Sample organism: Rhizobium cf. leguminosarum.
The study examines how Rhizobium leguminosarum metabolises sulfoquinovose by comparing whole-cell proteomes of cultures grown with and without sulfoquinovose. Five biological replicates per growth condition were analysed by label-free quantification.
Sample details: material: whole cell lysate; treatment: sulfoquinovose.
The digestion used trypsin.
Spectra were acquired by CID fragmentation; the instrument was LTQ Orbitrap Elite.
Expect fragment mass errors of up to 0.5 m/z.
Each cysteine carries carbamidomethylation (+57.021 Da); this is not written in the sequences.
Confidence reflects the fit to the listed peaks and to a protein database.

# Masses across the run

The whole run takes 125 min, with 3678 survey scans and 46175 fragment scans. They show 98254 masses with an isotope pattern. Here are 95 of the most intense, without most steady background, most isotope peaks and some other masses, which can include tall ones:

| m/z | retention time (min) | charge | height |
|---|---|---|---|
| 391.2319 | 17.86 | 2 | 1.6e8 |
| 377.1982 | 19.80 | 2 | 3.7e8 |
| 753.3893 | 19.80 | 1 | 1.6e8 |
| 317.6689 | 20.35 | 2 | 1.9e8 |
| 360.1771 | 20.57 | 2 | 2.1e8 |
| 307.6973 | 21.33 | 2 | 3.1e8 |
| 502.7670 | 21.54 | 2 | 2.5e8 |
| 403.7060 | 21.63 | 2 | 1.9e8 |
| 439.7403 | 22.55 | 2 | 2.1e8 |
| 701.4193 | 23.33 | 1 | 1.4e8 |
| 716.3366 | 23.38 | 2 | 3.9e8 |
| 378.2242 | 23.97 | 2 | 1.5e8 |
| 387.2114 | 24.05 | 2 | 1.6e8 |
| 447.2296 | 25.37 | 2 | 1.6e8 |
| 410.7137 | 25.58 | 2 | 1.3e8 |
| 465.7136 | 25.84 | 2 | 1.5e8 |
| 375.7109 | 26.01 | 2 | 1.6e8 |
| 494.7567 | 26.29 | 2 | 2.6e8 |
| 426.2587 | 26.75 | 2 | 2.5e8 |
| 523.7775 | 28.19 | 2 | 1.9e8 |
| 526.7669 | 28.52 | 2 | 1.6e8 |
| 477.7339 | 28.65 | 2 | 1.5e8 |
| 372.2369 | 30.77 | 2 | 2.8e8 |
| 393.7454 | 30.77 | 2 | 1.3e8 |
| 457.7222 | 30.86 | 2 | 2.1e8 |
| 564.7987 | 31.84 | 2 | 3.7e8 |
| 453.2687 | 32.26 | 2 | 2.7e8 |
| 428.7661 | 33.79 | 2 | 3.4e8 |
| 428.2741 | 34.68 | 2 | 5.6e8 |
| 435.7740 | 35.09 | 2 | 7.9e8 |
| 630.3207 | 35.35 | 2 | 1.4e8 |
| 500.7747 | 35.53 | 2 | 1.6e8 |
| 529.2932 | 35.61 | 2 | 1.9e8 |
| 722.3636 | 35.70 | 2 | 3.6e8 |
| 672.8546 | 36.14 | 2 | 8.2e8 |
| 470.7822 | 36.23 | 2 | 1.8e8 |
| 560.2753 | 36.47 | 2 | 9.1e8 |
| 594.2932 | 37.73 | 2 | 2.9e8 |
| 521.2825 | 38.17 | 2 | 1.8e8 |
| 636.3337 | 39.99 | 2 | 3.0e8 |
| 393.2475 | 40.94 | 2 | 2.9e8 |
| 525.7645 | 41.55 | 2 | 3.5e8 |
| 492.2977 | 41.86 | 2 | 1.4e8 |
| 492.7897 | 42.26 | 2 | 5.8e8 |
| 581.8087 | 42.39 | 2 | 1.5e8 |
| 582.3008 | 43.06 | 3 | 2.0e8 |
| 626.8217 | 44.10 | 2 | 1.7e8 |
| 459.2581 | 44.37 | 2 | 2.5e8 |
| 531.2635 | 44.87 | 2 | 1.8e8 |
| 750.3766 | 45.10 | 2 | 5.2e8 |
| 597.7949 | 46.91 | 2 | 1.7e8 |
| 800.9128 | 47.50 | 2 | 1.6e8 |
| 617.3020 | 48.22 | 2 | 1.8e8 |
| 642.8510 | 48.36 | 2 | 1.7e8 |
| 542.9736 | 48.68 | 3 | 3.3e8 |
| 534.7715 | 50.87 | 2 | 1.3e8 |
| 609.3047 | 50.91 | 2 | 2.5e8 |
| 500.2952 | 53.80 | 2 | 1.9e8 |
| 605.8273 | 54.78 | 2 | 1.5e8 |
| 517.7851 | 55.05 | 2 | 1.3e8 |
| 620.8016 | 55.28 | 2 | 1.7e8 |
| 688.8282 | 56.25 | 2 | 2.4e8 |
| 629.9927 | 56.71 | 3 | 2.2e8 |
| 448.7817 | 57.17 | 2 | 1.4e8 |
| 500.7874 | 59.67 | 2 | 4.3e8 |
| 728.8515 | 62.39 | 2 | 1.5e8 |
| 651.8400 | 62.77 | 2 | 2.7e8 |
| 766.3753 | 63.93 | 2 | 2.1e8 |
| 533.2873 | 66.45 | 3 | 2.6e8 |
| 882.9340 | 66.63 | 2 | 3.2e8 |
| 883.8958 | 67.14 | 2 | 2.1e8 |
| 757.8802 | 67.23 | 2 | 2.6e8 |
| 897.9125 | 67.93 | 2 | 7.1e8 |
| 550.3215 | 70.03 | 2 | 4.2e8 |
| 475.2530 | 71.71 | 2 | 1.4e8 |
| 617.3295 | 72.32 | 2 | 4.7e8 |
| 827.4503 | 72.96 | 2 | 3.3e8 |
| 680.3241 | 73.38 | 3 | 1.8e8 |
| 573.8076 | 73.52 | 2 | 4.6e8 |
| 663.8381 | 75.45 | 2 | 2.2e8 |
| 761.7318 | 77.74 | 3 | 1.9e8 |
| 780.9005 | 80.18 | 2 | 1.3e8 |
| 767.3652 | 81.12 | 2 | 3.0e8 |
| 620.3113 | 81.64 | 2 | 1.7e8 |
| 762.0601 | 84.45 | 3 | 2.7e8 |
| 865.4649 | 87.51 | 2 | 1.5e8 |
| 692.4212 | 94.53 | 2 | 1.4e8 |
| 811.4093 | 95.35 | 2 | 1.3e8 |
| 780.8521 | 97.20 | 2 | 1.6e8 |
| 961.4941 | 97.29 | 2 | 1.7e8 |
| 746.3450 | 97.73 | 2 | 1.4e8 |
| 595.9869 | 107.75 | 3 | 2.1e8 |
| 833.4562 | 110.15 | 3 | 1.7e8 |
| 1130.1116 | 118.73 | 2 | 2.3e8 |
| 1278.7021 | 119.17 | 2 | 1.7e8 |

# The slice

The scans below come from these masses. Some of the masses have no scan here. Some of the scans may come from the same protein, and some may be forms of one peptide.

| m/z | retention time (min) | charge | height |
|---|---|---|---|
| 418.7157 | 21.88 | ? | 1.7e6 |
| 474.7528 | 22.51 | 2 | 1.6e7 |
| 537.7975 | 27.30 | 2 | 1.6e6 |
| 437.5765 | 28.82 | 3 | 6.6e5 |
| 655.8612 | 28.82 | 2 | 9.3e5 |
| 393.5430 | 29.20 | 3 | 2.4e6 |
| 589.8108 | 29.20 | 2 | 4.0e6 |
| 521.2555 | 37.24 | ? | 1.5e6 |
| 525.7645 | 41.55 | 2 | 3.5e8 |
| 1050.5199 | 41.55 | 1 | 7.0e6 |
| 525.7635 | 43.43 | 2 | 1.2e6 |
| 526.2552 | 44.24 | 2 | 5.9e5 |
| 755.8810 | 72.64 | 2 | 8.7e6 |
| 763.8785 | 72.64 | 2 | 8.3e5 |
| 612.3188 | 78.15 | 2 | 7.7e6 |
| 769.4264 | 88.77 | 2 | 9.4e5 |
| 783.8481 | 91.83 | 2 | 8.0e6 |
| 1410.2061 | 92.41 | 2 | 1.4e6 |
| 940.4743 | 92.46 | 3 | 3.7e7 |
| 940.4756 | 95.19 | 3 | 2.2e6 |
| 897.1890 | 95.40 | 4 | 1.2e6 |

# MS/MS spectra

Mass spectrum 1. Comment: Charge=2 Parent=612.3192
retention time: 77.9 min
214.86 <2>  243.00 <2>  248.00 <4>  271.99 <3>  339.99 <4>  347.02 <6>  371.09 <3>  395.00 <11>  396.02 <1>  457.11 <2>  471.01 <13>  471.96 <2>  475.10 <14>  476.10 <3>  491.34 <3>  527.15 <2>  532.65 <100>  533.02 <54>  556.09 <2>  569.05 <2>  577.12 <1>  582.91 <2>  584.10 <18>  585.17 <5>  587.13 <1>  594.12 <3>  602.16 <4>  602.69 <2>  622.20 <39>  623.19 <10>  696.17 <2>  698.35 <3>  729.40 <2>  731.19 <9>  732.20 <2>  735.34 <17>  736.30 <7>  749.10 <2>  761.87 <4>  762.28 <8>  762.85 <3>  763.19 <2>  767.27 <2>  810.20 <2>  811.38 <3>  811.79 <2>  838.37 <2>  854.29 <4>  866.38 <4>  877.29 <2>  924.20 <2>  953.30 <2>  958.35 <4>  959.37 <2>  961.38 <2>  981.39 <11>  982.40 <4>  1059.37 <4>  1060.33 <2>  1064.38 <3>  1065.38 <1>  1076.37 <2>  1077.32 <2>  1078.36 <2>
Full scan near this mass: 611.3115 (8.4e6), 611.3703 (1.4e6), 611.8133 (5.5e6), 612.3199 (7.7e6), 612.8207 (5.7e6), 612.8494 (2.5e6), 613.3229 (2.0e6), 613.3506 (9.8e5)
Fragment assignments:
* 248.00 = y2
* 347.02 = y3
* 475.10 = y4
* 622.20 = y5
* 735.34 = y6
* 866.38 = y7
* 981.39 = y8
* 602.16 = b5
* 877.29 = b7
* 457.11 = y4-18
* 1076.37 = y9-18
* 339.99 = b3-18
* 471.01 = b4-18
* 584.10 = b5-18
* 731.19 = b6-18
* 958.35 = b8-18
* 1059.37 = b9-18
* 471.96 = b4-18 M+1
* 476.10 = y4 M+1
* 585.17 = b5-18 M+1
* 623.19 = y5 M+1
* 732.20 = b6-18 M+1
* 736.30 = y6 M+1
* 982.40 = y8 M+1
Proposed peptide: EIDMLFQVTK
ID confidence: secure

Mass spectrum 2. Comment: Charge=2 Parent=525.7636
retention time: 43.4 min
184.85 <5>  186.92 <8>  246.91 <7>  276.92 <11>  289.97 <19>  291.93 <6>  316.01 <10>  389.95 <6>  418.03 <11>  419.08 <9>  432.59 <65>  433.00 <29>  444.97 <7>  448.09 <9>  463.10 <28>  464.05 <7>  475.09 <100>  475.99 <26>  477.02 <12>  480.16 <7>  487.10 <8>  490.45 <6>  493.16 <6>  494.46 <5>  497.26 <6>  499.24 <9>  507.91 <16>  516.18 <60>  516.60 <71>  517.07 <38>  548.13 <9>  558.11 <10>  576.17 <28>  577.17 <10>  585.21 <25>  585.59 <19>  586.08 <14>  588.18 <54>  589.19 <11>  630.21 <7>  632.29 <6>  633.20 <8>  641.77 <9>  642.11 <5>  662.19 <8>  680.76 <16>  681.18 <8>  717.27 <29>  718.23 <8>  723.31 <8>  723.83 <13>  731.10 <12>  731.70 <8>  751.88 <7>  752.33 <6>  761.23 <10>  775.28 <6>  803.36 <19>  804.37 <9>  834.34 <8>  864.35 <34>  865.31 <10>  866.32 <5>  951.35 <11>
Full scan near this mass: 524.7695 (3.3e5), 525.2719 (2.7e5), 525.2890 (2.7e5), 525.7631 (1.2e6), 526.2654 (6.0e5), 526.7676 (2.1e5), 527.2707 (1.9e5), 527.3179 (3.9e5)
Fragment assignments:
* 289.97 = y2
* 418.03 = y3
* 475.09 = y4
* 588.18 = y5
* 717.27 = y6
* 864.35 = y7
* 432.59 = y7(2+)
* 951.35 = y8
* 186.92 = b2
* 463.10 = b4
* 576.17 = b5
* 633.20 = b6
* 761.23 = b7
* 316.01 = b3-18
* 558.11 = b5-18
* 516.60 = precursor-18(2+)
* 464.05 = b4 M+1
* 475.99 = y4 M+1
* 577.17 = b5 M+1
* 589.19 = y5 M+1
* 718.23 = y6 M+1
* 865.31 = y7 M+1
Proposed peptide: VSFEIGQDR
ID confidence: secure

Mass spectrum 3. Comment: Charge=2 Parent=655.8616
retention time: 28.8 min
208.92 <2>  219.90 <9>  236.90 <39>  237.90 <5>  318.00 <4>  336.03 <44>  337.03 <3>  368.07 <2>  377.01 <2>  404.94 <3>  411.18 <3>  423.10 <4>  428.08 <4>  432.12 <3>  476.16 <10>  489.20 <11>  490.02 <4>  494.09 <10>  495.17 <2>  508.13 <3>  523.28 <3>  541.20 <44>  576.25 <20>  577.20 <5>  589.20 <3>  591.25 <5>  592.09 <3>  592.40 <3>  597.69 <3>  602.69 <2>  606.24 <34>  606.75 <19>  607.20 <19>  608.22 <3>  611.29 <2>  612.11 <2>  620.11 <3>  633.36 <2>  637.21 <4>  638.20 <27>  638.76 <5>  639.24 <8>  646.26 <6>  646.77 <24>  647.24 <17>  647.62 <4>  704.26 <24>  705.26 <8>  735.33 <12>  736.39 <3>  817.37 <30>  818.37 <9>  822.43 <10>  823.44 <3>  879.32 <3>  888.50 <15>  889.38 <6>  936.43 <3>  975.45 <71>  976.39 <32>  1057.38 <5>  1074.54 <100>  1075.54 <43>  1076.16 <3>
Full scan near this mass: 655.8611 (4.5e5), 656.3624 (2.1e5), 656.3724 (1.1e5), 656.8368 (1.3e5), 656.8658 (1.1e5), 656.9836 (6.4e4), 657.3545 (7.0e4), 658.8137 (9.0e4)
Fragment assignments:
* 432.12 = y4
* 489.20 = y5
* 576.25 = y6
* 704.26 = y7
* 817.37 = y8
* 888.50 = y9
* 975.45 = y10
* 1074.54 = y11
* 606.24 = y12(2+)
* 236.90 = b2
* 336.03 = b3
* 423.10 = b4
* 494.09 = b5
* 735.33 = b7
* 822.43 = b8
* 879.32 = b9
* 936.43 = b10
* 476.16 = b5-18
* 589.20 = b6-18
* 646.77 = precursor-18(2+)
* 490.02 = y5 M+1
* 495.17 = b5 M+1
* 577.20 = y6 M+1
* 705.26 = y7 M+1
* 736.39 = b7 M+1
* 818.37 = y8 M+1
* 823.44 = b8 M+1
* 889.38 = y9 M+1
* 976.39 = y10 M+1
* 1075.54 = y11 M+1
Proposed peptide: VHVSALQSGGSLR
ID confidence: secure

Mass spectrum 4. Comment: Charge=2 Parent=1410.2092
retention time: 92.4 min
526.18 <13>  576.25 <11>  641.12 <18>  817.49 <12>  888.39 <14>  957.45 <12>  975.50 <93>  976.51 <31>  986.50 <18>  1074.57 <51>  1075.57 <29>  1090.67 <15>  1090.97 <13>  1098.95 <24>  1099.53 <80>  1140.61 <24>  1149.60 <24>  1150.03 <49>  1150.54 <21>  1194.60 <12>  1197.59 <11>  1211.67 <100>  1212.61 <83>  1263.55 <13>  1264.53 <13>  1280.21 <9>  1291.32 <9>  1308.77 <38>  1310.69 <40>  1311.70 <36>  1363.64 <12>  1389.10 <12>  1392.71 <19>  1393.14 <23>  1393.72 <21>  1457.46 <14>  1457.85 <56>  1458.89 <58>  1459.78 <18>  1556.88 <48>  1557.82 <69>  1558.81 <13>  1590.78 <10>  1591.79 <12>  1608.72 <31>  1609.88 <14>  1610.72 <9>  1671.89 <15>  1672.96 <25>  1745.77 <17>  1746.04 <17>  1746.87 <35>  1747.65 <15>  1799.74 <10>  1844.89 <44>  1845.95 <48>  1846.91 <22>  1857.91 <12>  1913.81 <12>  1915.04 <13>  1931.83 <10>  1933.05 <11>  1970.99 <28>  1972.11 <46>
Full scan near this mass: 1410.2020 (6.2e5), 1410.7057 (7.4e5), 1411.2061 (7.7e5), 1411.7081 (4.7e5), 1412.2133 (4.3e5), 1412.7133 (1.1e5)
Relative to scan 3, this peptide measures about 1508.70 Da heavier. Shared peaks include that scan's y6, y8, y10 and y11. Shifted by that mass: that scan's b2 to 1745.77 (b17 here), b3 to 1844.89 (b18 here), b4 to 1931.83 (b19 here).
Fragment assignments:
* 576.25 = y6
* 817.49 = y8
* 975.50 = y10
* 1074.57 = y11
* 1211.67 = y12
* 1310.69 = y13
* 1457.85 = y14
* 1556.88 = y15
* 1671.89 = y16
* 1970.99 = y20
* 986.50 = y20(2+)
* 1099.53 = y22(2+)
* 1150.03 = y23(2+)
* 1263.55 = b13
* 1608.72 = b16
* 1745.77 = b17
* 1844.89 = b18
* 1931.83 = b19
* 1140.61 = y23-18(2+)
* 1590.78 = b16-18
* 1591.79 = b16-17
* 888.39 = b9-18 or y9
* 1194.60 = y12-17 or b24(2+)
* 976.51 = y10 M+1
* 1075.57 = y11 M+1
* 1212.61 = y12 M+1
* 1264.53 = b13 M+1
* 1311.70 = y13 M+1
* 1458.89 = y14 M+1
* 1609.88 = b16 M+1
* 1845.95 = b18 M+1
Proposed peptide: GFGFITPEGGGQDVFVHVSALQSGGSLR
ID confidence: secure

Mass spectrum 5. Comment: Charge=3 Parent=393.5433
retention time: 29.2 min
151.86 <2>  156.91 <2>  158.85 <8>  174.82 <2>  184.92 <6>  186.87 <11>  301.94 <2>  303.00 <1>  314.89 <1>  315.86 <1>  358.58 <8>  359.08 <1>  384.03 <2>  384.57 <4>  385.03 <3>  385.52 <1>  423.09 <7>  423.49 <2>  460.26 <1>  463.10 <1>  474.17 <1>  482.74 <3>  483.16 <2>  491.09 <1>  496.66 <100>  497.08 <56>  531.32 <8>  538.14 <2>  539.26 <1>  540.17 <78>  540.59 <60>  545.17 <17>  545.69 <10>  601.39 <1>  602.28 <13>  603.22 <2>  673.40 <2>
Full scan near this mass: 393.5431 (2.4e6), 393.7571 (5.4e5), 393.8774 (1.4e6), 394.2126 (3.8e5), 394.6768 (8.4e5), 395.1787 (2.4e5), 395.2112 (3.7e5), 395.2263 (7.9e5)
Fragment assignments:
* 358.58 = y6(2+)
* 423.09 = y7(2+)
* 496.66 = y8(2+)
* 540.17 = y9(2+)
* 186.87 = b2
* 531.32 = y9-18(2+)
Proposed peptide: VSFEIGQDRK
ID confidence: probable

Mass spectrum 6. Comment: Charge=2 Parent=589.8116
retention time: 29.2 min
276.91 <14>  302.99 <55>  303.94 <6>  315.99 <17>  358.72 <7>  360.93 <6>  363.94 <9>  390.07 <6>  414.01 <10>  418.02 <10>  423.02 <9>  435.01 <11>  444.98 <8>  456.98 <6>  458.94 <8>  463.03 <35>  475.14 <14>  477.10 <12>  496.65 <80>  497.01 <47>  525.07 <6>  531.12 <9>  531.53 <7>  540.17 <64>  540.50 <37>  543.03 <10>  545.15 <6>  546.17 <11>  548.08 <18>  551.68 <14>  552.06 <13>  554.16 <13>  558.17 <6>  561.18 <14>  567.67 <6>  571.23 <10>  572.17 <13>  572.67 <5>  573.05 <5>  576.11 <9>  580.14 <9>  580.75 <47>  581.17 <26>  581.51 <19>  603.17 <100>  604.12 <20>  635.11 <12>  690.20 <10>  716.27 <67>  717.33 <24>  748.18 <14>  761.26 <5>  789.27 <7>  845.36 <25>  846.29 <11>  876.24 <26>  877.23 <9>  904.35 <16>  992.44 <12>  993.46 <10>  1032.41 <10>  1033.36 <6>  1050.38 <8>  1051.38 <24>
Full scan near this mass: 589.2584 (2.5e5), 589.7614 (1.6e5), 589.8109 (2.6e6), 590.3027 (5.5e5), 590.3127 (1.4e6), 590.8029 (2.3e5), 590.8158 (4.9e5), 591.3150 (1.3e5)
Same neutral mass as scan 5, in a different charge state and at about the same time. The peaks in common include scan 5's y6(2+), y8(2+) and y9(2+).
Fragment assignments:
* 302.99 = y2
* 418.02 = y3
* 546.17 = y4
* 603.17 = y5
* 716.27 = y6
* 358.72 = y6(2+)
* 845.36 = y7
* 992.44 = y8
* 496.65 = y8(2+)
* 540.17 = y9(2+)
* 463.03 = b4
* 576.11 = b5
* 761.26 = b7
* 876.24 = b8
* 1032.41 = b9
* 315.99 = b3-18
* 444.98 = b4-18
* 558.17 = b5-18
* 435.01 = a4
* 580.75 = precursor-18(2+)
* 604.12 = y5 M+1
* 717.33 = y6 M+1
* 846.29 = y7 M+1
* 877.23 = b8 M+1
* 993.46 = y8 M+1
* 1033.36 = b9 M+1
Proposed peptide: VSFEIGQDRK
ID confidence: secure

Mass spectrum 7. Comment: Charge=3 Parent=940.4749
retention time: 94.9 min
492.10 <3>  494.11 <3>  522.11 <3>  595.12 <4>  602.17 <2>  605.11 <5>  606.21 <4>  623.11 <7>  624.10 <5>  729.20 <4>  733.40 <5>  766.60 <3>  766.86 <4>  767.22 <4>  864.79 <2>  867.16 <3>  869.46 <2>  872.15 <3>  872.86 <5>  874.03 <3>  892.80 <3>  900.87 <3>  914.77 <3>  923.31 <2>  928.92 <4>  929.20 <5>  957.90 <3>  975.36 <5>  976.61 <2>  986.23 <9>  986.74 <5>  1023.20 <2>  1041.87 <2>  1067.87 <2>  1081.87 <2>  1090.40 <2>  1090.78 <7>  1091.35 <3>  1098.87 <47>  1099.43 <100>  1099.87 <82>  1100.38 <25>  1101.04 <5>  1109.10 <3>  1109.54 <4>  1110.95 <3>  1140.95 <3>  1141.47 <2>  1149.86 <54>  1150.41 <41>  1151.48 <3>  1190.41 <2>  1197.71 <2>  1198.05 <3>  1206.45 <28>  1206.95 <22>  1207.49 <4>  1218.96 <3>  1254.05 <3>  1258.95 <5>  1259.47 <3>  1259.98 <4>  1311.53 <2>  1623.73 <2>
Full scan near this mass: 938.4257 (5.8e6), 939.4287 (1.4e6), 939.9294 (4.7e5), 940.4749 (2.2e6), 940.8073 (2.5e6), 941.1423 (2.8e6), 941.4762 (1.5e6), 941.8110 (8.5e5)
Same neutral mass as scan 4, at another charge, but 3 min later. The peaks in common include scan 4's y20(2+), y22(2+) and y23(2+).
Fragment assignments:
* 929.20 = y18(2+)
* 986.23 = y20(2+)
* 1099.43 = y22(2+)
* 1149.86 = y23(2+)
* 1206.45 = y24(2+)
Proposed peptide: GFGFITPEGGGQDVFVHVSALQSGGSLR
ID confidence: probable

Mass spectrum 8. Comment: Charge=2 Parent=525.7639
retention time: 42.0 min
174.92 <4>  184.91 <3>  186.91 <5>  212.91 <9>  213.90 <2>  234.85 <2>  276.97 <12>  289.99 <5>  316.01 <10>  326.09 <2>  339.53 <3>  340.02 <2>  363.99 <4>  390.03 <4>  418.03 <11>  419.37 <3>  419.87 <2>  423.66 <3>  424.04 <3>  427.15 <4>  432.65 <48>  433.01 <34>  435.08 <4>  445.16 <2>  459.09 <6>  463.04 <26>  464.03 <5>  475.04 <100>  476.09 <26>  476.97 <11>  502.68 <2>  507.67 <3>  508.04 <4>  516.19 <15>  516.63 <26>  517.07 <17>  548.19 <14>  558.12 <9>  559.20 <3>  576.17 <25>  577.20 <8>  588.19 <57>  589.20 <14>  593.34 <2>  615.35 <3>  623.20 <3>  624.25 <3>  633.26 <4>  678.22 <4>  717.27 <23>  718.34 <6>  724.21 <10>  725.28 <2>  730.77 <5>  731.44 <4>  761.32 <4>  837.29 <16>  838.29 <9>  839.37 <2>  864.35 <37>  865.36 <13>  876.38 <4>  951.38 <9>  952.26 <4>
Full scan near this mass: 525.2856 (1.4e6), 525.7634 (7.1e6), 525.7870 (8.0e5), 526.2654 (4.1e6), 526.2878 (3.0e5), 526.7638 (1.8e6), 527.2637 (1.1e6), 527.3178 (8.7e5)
Same precursor as scan 2. Recurring here: that scan's y2, y3, y4, y5, y6, y7, y7(2+) and y8.
Fragment assignments:
* 174.92 = y1
* 289.99 = y2
* 418.03 = y3
* 475.04 = y4
* 588.19 = y5
* 717.27 = y6
* 864.35 = y7
* 432.65 = y7(2+)
* 951.38 = y8
* 186.91 = b2
* 463.04 = b4
* 576.17 = b5
* 633.26 = b6
* 761.32 = b7
* 876.38 = b8
* 316.01 = b3-18
* 445.16 = b4-18
* 558.12 = b5-18
* 435.08 = a4
* 548.19 = a5
* 516.63 = precursor-18(2+)
* 464.03 = b4 M+1
* 476.09 = y4 M+1
* 559.20 = b5-18 M+1
* 577.20 = b5 M+1
* 589.20 = y5 M+1
* 718.34 = y6 M+1
* 865.36 = y7 M+1
* 952.26 = y8 M+1
Proposed peptide: VSFEIGQDR
ID confidence: secure

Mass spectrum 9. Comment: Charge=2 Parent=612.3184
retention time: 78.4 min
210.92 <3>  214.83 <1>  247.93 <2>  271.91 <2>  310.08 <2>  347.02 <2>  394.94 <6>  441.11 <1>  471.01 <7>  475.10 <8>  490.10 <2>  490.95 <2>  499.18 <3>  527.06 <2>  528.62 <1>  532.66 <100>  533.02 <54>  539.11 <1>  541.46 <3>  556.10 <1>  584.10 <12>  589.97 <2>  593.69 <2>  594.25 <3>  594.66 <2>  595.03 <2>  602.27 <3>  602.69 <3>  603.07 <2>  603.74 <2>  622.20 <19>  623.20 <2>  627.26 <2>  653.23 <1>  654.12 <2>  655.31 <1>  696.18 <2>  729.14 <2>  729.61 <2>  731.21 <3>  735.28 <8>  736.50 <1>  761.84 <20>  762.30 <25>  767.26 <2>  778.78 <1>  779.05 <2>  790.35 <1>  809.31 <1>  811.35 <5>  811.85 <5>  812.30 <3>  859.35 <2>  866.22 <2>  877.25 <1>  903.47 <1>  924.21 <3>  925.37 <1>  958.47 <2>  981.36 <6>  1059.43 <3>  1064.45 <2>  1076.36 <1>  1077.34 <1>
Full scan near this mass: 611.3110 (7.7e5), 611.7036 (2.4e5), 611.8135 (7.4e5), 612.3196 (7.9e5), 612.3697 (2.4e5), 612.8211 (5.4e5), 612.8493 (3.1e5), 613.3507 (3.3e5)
The same precursor as scan 1. The peaks in common include that scan's b5, y4, y5, y6 and y8.
Fragment assignments:
* 475.10 = y4
* 622.20 = y5
* 735.28 = y6
* 981.36 = y8
* 602.27 = b5
* 471.01 = b4-18
* 584.10 = b5-18
* 731.21 = b6-18
* 859.35 = b7-18
* 958.47 = b8-18
* 1059.43 = b9-18
* 623.20 = y5 M+1
Proposed peptide: EIDMLFQVTK
ID confidence: secure

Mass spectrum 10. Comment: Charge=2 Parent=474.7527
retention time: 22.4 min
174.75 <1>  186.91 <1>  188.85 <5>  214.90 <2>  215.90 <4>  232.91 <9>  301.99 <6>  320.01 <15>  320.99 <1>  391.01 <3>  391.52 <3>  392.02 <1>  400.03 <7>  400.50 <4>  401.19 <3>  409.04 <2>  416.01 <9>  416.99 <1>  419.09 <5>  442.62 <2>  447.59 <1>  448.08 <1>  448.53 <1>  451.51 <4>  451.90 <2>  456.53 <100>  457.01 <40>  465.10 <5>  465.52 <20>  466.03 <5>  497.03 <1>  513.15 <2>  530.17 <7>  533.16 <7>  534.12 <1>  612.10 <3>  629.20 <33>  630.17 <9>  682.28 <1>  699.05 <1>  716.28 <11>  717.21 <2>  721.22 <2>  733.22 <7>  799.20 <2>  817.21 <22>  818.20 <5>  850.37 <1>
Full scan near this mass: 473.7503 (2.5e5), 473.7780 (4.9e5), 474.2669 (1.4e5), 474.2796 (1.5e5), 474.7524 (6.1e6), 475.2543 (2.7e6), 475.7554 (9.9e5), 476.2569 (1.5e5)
Fragment assignments:
* 232.91 = y2
* 320.01 = y3
* 419.09 = y4
* 533.16 = y5
* 733.22 = y7
* 215.90 = b2
* 416.01 = b4
* 530.17 = b5
* 629.20 = b6
* 716.28 = b7
* 817.21 = b8
* 301.99 = y3-18
* 612.10 = b6-17
* 799.20 = b8-18
* 465.52 = precursor-18(2+)
* 416.99 = b4 M+1
* 534.12 = y5 M+1
* 630.17 = b6 M+1
* 717.21 = b7 M+1
* 818.20 = b8 M+1
Proposed peptide: SKAENVSTL
ID confidence: uncertain
Next best: SKAENVSTI - uncertain
These differ only by I and L, which have the same mass.

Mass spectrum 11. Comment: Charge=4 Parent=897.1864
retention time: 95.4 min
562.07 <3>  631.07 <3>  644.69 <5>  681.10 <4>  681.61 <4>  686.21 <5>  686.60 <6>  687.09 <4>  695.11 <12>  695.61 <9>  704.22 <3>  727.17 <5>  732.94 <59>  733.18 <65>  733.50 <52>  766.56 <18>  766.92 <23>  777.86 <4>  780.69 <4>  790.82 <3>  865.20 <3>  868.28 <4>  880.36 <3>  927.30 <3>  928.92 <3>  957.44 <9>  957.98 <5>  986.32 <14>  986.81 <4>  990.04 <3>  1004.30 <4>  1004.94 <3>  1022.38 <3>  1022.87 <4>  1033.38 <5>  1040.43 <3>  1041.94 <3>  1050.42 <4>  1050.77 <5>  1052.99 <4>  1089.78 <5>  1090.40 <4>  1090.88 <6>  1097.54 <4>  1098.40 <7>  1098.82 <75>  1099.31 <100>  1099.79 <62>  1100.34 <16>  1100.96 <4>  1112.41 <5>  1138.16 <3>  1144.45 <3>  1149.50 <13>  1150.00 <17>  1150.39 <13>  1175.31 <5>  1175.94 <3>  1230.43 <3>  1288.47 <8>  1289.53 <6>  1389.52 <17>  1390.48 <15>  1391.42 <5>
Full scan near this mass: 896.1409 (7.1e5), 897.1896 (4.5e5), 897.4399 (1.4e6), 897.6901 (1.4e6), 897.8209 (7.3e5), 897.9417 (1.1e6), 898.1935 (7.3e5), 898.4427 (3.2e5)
Compared with scan 4, the neutral mass is about 766.31 Da heavier. The peaks in common include that scan's y20(2+), y22(2+) and y23(2+).
Fragment assignments:
* 704.22 = y7
* 928.92 = y18(2+)
* 986.32 = y20(2+)
* 1050.42 = y21(2+)
* 1099.31 = y22(2+)
* 733.18 = y22(3+)
* 1150.00 = y23(2+)
* 766.92 = y23(3+)
* 1175.31 = b10
* 1288.47 = b11
* 1389.52 = b12
* 695.61 = b12(2+)
* 957.44 = y19(2+) or y10-18
* 1289.53 = b11 M+1
* 1390.48 = b12 M+1
Proposed peptide: FFNDDKGFGFITPEGGGQDVFVHVSALQSGGSLR
ID confidence: probable

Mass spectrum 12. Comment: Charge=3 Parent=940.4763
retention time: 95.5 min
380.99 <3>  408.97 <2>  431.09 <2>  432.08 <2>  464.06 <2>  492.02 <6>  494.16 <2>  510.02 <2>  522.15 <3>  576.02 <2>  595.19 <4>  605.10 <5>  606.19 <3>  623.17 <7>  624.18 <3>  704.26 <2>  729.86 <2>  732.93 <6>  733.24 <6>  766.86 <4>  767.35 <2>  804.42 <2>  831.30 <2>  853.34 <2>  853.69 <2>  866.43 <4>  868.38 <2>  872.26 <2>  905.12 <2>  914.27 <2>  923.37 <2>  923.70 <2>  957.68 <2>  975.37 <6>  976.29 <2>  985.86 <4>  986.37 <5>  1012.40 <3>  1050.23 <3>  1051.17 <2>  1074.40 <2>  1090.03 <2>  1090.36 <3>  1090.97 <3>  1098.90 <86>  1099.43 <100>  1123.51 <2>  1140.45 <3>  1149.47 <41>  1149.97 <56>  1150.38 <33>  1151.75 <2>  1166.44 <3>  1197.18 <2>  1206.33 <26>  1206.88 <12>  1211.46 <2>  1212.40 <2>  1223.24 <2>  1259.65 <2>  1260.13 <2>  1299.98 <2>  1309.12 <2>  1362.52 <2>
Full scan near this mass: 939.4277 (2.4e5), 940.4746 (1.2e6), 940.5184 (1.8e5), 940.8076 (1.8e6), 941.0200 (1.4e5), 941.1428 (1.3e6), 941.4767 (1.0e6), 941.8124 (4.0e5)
Same neutral mass as scan 4, at another charge, but 3 min later. The peaks in common include scan 4's y10, y12, y22(2+) and y23(2+).
Fragment assignments:
* 432.08 = y4
* 975.37 = y10
* 1211.46 = y12
* 985.86 = y20(2+)
* 1099.43 = y22(2+)
* 1149.97 = y23(2+)
* 1206.33 = y24(2+)
* 522.15 = b5
* 623.17 = b6
* 1362.52 = b14
* 605.10 = b6-18
* 606.19 = b6-18 M+1
* 624.18 = b6 M+1
* 976.29 = y10 M+1
* 1212.40 = y12 M+1
Proposed peptide: GFGFITPEGGGQDVFVHVSALQSGGSLR
ID confidence: secure

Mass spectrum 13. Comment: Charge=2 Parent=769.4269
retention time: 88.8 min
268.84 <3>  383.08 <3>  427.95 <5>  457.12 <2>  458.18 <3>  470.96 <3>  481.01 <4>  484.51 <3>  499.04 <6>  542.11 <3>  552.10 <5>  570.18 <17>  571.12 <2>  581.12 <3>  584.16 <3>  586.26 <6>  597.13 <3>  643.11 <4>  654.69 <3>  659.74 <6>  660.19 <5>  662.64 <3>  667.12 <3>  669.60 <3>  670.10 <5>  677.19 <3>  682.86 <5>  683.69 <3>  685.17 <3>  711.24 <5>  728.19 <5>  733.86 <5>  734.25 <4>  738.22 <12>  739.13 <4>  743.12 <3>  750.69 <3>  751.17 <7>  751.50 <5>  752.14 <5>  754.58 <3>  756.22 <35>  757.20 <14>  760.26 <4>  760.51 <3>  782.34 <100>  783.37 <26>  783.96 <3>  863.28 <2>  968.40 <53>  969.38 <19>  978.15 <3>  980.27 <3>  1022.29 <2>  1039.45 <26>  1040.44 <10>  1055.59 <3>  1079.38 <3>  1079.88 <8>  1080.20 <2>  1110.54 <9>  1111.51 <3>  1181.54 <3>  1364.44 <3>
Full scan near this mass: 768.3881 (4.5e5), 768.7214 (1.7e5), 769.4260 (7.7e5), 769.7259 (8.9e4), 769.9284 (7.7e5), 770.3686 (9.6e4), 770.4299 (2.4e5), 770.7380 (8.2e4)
Fragment assignments:
* 458.18 = y4
* 586.26 = y5
* 685.17 = y6
* 782.34 = y7
* 968.40 = y8
* 1039.45 = y9
* 1110.54 = y10
* 1181.54 = y11
* 677.19 = y13(2+)
* 733.86 = y14(2+)
* 427.95 = b5
* 499.04 = b6
* 570.18 = b7
* 756.22 = b8
* 481.01 = b6-18
* 552.10 = b7-18
* 738.22 = b8-18
* 542.11 = a7
* 728.19 = a8
* 760.26 = precursor-18(2+)
* 571.12 = b7 M+1
* 739.13 = b8-18 M+1
* 757.20 = b8 M+1
* 783.37 = y7 M+1
* 969.38 = y8 M+1
* 1040.44 = y9 M+1
* 1111.51 = y10 M+1
Proposed peptide: ALGDAAAWPVQGLIR
ID confidence: secure

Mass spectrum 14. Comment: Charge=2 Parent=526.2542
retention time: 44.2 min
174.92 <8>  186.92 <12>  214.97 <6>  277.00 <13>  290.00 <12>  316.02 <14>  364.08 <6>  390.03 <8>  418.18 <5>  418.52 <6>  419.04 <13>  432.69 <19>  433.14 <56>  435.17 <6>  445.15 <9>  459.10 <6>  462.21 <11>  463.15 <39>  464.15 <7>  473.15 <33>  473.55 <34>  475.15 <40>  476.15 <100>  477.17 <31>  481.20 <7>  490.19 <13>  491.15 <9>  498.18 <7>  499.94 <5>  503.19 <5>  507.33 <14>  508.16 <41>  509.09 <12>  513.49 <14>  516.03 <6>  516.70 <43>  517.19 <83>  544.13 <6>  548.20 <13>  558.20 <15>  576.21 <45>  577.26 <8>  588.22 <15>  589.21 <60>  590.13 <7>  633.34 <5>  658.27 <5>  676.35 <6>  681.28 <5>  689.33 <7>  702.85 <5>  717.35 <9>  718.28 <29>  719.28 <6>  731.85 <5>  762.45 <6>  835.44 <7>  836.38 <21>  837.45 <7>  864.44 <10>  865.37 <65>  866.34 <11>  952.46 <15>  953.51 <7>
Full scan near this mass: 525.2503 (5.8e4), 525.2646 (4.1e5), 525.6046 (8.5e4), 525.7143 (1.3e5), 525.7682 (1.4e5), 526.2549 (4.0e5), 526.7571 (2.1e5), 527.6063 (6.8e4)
Compared with scan 8, this peptide measures about 0.98 Da heavier. Shared peaks include that scan's b2, b4, b5, b6, y1, y2 and y7(2+).
Fragment assignments:
* 174.92 = y1
* 290.00 = y2
* 419.04 = y3
* 476.15 = y4
* 589.21 = y5
* 718.28 = y6
* 865.37 = y7
* 433.14 = y7(2+)
* 952.46 = y8
* 186.92 = b2
* 463.15 = b4
* 576.21 = b5
* 633.34 = b6
* 762.45 = b7
* 459.10 = y4-17
* 316.02 = b3-18
* 445.15 = b4-18
* 558.20 = b5-18
* 435.17 = a4
* 517.19 = precursor-18(2+)
* 464.15 = b4 M+1
* 477.17 = y4 M+1
* 577.26 = b5 M+1
* 590.13 = y5 M+1
* 719.28 = y6 M+1
* 866.34 = y7 M+1
* 953.51 = y8 M+1
Proposed peptide: VSFEIGQ(deam)DR
ID confidence: secure

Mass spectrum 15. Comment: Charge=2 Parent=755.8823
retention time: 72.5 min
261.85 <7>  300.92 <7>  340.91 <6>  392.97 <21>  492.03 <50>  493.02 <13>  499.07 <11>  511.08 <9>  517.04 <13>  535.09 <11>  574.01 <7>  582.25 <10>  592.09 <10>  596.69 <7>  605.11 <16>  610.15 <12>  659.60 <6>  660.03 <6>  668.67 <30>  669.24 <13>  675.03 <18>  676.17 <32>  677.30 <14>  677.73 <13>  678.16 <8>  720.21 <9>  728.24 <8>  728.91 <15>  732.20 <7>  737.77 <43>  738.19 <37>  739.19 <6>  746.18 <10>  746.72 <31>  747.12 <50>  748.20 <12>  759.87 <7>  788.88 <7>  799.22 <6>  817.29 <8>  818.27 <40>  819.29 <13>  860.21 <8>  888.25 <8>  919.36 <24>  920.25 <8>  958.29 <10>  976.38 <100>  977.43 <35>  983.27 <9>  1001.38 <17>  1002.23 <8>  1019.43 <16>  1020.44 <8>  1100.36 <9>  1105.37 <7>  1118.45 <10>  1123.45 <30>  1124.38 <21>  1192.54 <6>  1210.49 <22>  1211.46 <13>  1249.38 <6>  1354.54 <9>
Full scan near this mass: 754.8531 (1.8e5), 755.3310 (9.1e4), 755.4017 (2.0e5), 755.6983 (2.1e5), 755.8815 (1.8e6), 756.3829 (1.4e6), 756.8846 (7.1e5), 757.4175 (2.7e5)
Fragment assignments:
* 261.85 = y2
* 392.97 = y3
* 492.03 = y4
* 605.11 = y5
* 676.17 = y6
* 818.27 = y8
* 919.36 = y9
* 976.38 = y10
* 1123.45 = y11
* 1210.49 = y12
* 1354.54 = y14
* 677.73 = y14(2+)
* 300.92 = b4
* 535.09 = b6
* 592.09 = b7
* 1019.43 = b12
* 1118.45 = b13
* 1249.38 = b14
* 958.29 = y10-18
* 1105.37 = y11-18
* 1192.54 = y12-18
* 596.69 = y12-18(2+)
* 668.67 = y14-18(2+)
* 517.04 = b6-18
* 574.01 = b7-18
* 746.18 = b9-18
* 817.29 = b10-18
* 888.25 = b11-18
* 1001.38 = b12-18
* 1100.36 = b13-18
* 746.72 = precursor-18(2+)
* 493.02 = y4 M+1
* 677.30 = y6 M+1
* 819.29 = y8 M+1
* 920.25 = y9 M+1
* 977.43 = y10 M+1
* 1002.23 = b12-18 M+1
* 1020.44 = b12 M+1
* 1124.38 = y11 M+1
* 1211.46 = y12 M+1
Proposed peptide: GVGSSFGTAAAIVMDK
ID confidence: secure

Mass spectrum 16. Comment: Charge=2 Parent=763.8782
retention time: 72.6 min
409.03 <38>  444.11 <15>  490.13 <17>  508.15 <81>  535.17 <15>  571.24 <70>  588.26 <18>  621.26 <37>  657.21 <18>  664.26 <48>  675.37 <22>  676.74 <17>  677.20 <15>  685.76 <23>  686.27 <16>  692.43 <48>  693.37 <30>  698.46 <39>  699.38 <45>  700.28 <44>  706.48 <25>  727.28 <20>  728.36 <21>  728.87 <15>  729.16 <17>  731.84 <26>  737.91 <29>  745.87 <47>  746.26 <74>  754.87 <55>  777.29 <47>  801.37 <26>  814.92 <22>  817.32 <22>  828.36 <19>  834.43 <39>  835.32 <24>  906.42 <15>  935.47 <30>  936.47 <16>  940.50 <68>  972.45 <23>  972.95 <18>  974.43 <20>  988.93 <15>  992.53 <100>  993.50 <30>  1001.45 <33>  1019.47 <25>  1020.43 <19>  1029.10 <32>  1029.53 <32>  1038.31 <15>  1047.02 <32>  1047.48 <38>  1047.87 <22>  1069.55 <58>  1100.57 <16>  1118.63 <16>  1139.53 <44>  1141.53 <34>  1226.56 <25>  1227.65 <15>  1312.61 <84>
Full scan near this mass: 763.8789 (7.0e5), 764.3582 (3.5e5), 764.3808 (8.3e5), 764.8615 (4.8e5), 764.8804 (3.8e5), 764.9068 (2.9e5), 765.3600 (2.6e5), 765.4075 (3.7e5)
Against scan 15, the neutral mass is about 15.99 Da heavier. Shared peaks include scan 15's b6, b12 and b13. Shifted by that mass: that scan's y3 to 409.03, y4 to 508.15, y5 to 621.26, y6 to 692.43, y8 to 834.43.
Fragment assignments:
* 409.03 = y3
* 508.15 = y4
* 621.26 = y5
* 692.43 = y6
* 834.43 = y8
* 935.47 = y9
* 992.53 = y10
* 1139.53 = y11
* 1226.56 = y12
* 657.21 = y13(2+)
* 685.76 = y14(2+)
* 535.17 = b6
* 906.42 = b11
* 1019.47 = b12
* 1118.63 = b13
* 490.13 = y4-18
* 974.43 = y10-18
* 1001.45 = b12-18
* 1100.57 = b13-18
* 675.37 = b8-18 or y6-17
* 817.32 = b10-18 or y8-17
* 754.87 = precursor-18(2+)
* 936.47 = y9 M+1
* 993.50 = y10 M+1
* 1020.43 = b12 M+1
* 1227.65 = y12 M+1
Proposed peptide: GVGSSFGTAAAIVM(ox)DK
ID confidence: secure

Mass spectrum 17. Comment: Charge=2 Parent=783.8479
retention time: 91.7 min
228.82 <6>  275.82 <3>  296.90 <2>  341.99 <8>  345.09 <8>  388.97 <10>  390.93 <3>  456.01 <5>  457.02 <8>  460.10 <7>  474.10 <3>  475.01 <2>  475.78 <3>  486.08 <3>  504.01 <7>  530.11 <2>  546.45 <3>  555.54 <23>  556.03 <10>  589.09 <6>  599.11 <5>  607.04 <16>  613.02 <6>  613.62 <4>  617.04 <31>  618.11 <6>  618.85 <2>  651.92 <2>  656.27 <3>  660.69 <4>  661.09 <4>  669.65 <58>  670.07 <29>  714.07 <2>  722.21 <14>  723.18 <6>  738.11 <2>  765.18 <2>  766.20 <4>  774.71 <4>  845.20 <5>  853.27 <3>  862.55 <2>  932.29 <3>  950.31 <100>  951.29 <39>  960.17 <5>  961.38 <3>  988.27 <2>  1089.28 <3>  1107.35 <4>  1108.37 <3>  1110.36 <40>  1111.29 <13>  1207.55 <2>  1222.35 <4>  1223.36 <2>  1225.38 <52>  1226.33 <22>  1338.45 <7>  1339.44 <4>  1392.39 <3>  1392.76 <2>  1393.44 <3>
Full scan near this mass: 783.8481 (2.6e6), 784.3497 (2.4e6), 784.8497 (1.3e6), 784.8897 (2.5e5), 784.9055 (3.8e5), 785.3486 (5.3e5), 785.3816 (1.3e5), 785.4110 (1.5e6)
Fragment assignments:
* 345.09 = y3
* 460.10 = y4
* 607.04 = y5
* 722.21 = y6
* 853.27 = y7
* 950.31 = y8
* 475.78 = y8(2+)
* 1110.36 = y9
* 555.54 = y9(2+)
* 1225.38 = y10
* 1338.45 = y11
* 669.65 = y11(2+)
* 341.99 = b3
* 457.02 = b4
* 617.04 = b5
* 714.07 = b6
* 845.20 = b7
* 960.17 = b8
* 1107.35 = b9
* 1222.35 = b10
* 1392.39 = b12
* 599.11 = b5-18
* 1089.28 = b9-18
* 774.71 = precursor-18(2+)
* 618.11 = b5 M+1
* 723.18 = y6 M+1
* 951.29 = y8 M+1
* 1108.37 = b9 M+1
* 1111.29 = y9 M+1
* 1223.36 = b10 M+1
* 1226.33 = y10 M+1
* 1339.44 = y11 M+1
Proposed peptide: DIIDCPMDFDGLR
ID confidence: secure

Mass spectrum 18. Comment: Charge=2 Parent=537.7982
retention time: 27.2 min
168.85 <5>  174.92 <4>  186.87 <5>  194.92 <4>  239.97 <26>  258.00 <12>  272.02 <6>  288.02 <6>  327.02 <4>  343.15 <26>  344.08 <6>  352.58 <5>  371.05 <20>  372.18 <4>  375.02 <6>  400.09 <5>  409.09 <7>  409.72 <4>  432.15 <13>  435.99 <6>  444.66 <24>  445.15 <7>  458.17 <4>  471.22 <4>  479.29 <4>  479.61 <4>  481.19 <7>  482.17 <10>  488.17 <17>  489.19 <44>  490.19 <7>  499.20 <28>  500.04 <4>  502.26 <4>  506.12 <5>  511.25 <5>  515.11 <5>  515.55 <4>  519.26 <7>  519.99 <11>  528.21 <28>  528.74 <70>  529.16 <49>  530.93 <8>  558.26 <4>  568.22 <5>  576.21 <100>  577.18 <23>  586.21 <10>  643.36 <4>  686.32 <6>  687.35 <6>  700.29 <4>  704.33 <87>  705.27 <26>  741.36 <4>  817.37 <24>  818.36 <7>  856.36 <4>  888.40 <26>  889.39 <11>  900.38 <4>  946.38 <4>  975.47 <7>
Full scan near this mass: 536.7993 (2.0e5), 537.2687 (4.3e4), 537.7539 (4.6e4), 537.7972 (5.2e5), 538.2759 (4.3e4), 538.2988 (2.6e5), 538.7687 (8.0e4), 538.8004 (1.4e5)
Compared with scan 3, the neutral mass is about 236.13 Da lighter. Recurring here: scan 3's y4, y5, y6, y7, y8, y9 and y10. Moved by the same mass: that scan's b5 to 258.00 (b3 here), b7 to 499.20 (b5 here), b8 to 586.21 (b6 here), b9 to 643.36 (b7 here), b10 to 700.29 (b8 here).
Fragment assignments:
* 174.92 = y1
* 375.02 = y3
* 432.15 = y4
* 489.19 = y5
* 576.21 = y6
* 704.33 = y7
* 352.58 = y7(2+)
* 817.37 = y8
* 888.40 = y9
* 444.66 = y9(2+)
* 975.47 = y10
* 488.17 = y10(2+)
* 258.00 = b3
* 371.05 = b4
* 499.20 = b5
* 586.21 = b6
* 643.36 = b7
* 700.29 = b8
* 900.38 = b10
* 686.32 = y7-18
* 687.35 = y7-17
* 239.97 = b3-18
* 481.19 = b5-18
* 482.17 = b5-17
* 568.22 = b6-18
* 343.15 = a4
* 528.74 = precursor-18(2+)
* 372.18 = b4 M+1
* 490.19 = y5 M+1
* 500.04 = b5 M+1
* 577.18 = y6 M+1
* 705.27 = y7 M+1
* 818.36 = y8 M+1
* 889.39 = y9 M+1
Proposed peptide: VSALQSGGSLR
ID confidence: secure

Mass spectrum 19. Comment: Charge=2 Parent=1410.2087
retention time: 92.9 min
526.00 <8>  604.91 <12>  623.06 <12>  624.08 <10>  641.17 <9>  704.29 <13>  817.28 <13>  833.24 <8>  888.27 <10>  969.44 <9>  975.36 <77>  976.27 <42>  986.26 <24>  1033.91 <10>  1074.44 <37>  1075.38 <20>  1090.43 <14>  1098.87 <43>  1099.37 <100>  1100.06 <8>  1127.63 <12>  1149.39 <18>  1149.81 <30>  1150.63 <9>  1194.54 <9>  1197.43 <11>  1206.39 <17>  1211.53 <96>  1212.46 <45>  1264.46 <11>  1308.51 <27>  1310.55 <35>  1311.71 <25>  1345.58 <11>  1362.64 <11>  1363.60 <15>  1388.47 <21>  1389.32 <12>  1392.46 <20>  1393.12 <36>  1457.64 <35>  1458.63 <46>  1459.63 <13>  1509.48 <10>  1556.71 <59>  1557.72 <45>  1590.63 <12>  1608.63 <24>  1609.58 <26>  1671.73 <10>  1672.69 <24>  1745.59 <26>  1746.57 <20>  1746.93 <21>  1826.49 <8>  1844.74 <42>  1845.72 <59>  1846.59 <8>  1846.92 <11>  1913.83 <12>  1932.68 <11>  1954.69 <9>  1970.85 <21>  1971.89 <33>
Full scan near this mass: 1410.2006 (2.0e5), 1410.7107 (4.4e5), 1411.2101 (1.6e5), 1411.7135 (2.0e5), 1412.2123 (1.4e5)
Same precursor as scan 4. The peaks in common include that scan's y11, y12, y13, y14, y15, y16, y20 and y22(2+).
Fragment assignments:
* 704.29 = y7
* 817.28 = y8
* 975.36 = y10
* 1074.44 = y11
* 1211.53 = y12
* 1310.55 = y13
* 1457.64 = y14
* 1556.71 = y15
* 1671.73 = y16
* 1970.85 = y20
* 1099.37 = y22(2+)
* 1149.39 = y23(2+)
* 1308.51 = y26(2+)
* 623.06 = b6
* 1362.64 = b14
* 1509.48 = b15
* 1608.63 = b16
* 1745.59 = b17
* 1844.74 = b18
* 1590.63 = b16-18
* 888.27 = b9-18 or y9
* 1194.54 = y12-17 or b24(2+)
* 1913.83 = y19 or b19-18
* 976.27 = y10 M+1
* 1075.38 = y11 M+1
* 1212.46 = y12 M+1
* 1311.71 = y13 M+1
* 1557.72 = y15 M+1
* 1609.58 = b16 M+1
* 1746.57 = b17 M+1
* 1845.72 = b18 M+1
Proposed peptide: GFGFITPEGGGQDVFVHVSALQSGGSLR
ID confidence: secure

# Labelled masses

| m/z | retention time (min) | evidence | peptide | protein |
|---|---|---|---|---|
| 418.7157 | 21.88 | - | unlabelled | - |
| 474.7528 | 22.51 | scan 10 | SKAENVSTL (I or L uncertain) | Cold-shock DNA-binding protein (A0A1S9GZH0) |
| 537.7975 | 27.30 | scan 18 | VSALQSGGSLR | Cold-shock DNA-binding protein (A0A1S9GZH0) |
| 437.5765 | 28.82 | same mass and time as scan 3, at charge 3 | VHVSALQSGGSLR | Cold-shock DNA-binding protein (A0A1S9GZH0) |
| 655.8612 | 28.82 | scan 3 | VHVSALQSGGSLR | Cold-shock DNA-binding protein (A0A1S9GZH0) |
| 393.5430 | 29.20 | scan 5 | VSFEIGQDRK | Cold-shock DNA-binding protein (A0A1S9GZH0) |
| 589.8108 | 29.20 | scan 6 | VSFEIGQDRK | Cold-shock DNA-binding protein (A0A1S9GZH0) |
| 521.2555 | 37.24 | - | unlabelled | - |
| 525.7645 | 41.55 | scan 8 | VSFEIGQDR | Cold-shock DNA-binding protein (A0A1S9GZH0) |
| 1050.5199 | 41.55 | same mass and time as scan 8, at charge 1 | VSFEIGQDR | Cold-shock DNA-binding protein (A0A1S9GZH0) |
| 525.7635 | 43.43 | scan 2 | VSFEIGQDR | Cold-shock DNA-binding protein (A0A1S9GZH0) |
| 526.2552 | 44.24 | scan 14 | VSFEIGQ(deam)DR | Cold-shock DNA-binding protein (A0A1S9GZH0) |
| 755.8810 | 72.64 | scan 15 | GVGSSFGTAAAIVMDK | nuoF |
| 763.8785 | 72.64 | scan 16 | GVGSSFGTAAAIVM(ox)DK | nuoF |
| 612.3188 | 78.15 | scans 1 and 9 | EIDMLFQVTK | nuoF |
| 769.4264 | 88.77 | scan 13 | ALGDAAAWPVQGLIR | nuoF |
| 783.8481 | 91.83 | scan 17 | DIIDCPMDFDGLR | nuoF |
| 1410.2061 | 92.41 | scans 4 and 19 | GFGFITPEGGGQDVFVHVSALQSGGSLR | Cold-shock DNA-binding protein (A0A1S9GZH0) |
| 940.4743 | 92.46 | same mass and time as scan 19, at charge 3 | GFGFITPEGGGQDVFVHVSALQSGGSLR | Cold-shock DNA-binding protein (A0A1S9GZH0) |
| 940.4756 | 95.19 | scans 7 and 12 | GFGFITPEGGGQDVFVHVSALQSGGSLR | Cold-shock DNA-binding protein (A0A1S9GZH0) |
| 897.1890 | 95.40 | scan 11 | FFNDDKGFGFITPEGGGQDVFVHVSALQSGGSLR | Cold-shock DNA-binding protein (A0A1S9GZH0) |

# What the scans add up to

- Scans 1, 9, 13, 15, 16 and 17: 4 peptides of NADH-quinone oxidoreductase subunit NuoF (nuoF, A0ACD5F8I1, Rhizobium leguminosarum). These scans cover residues 297-325, 374-383 and 392-406 of its 434 residues.
- Scans 2, 3, 4, 5, 6, 7, 8, 10, 11, 12, 14, 18 and 19: 7 peptides of Cold-shock DNA-binding protein (EV131_107135, A0A1S9GZH0, Rhizobium laguerreae). These scans cover residues 8-41, 46-55 and 59-67 of its 67 residues.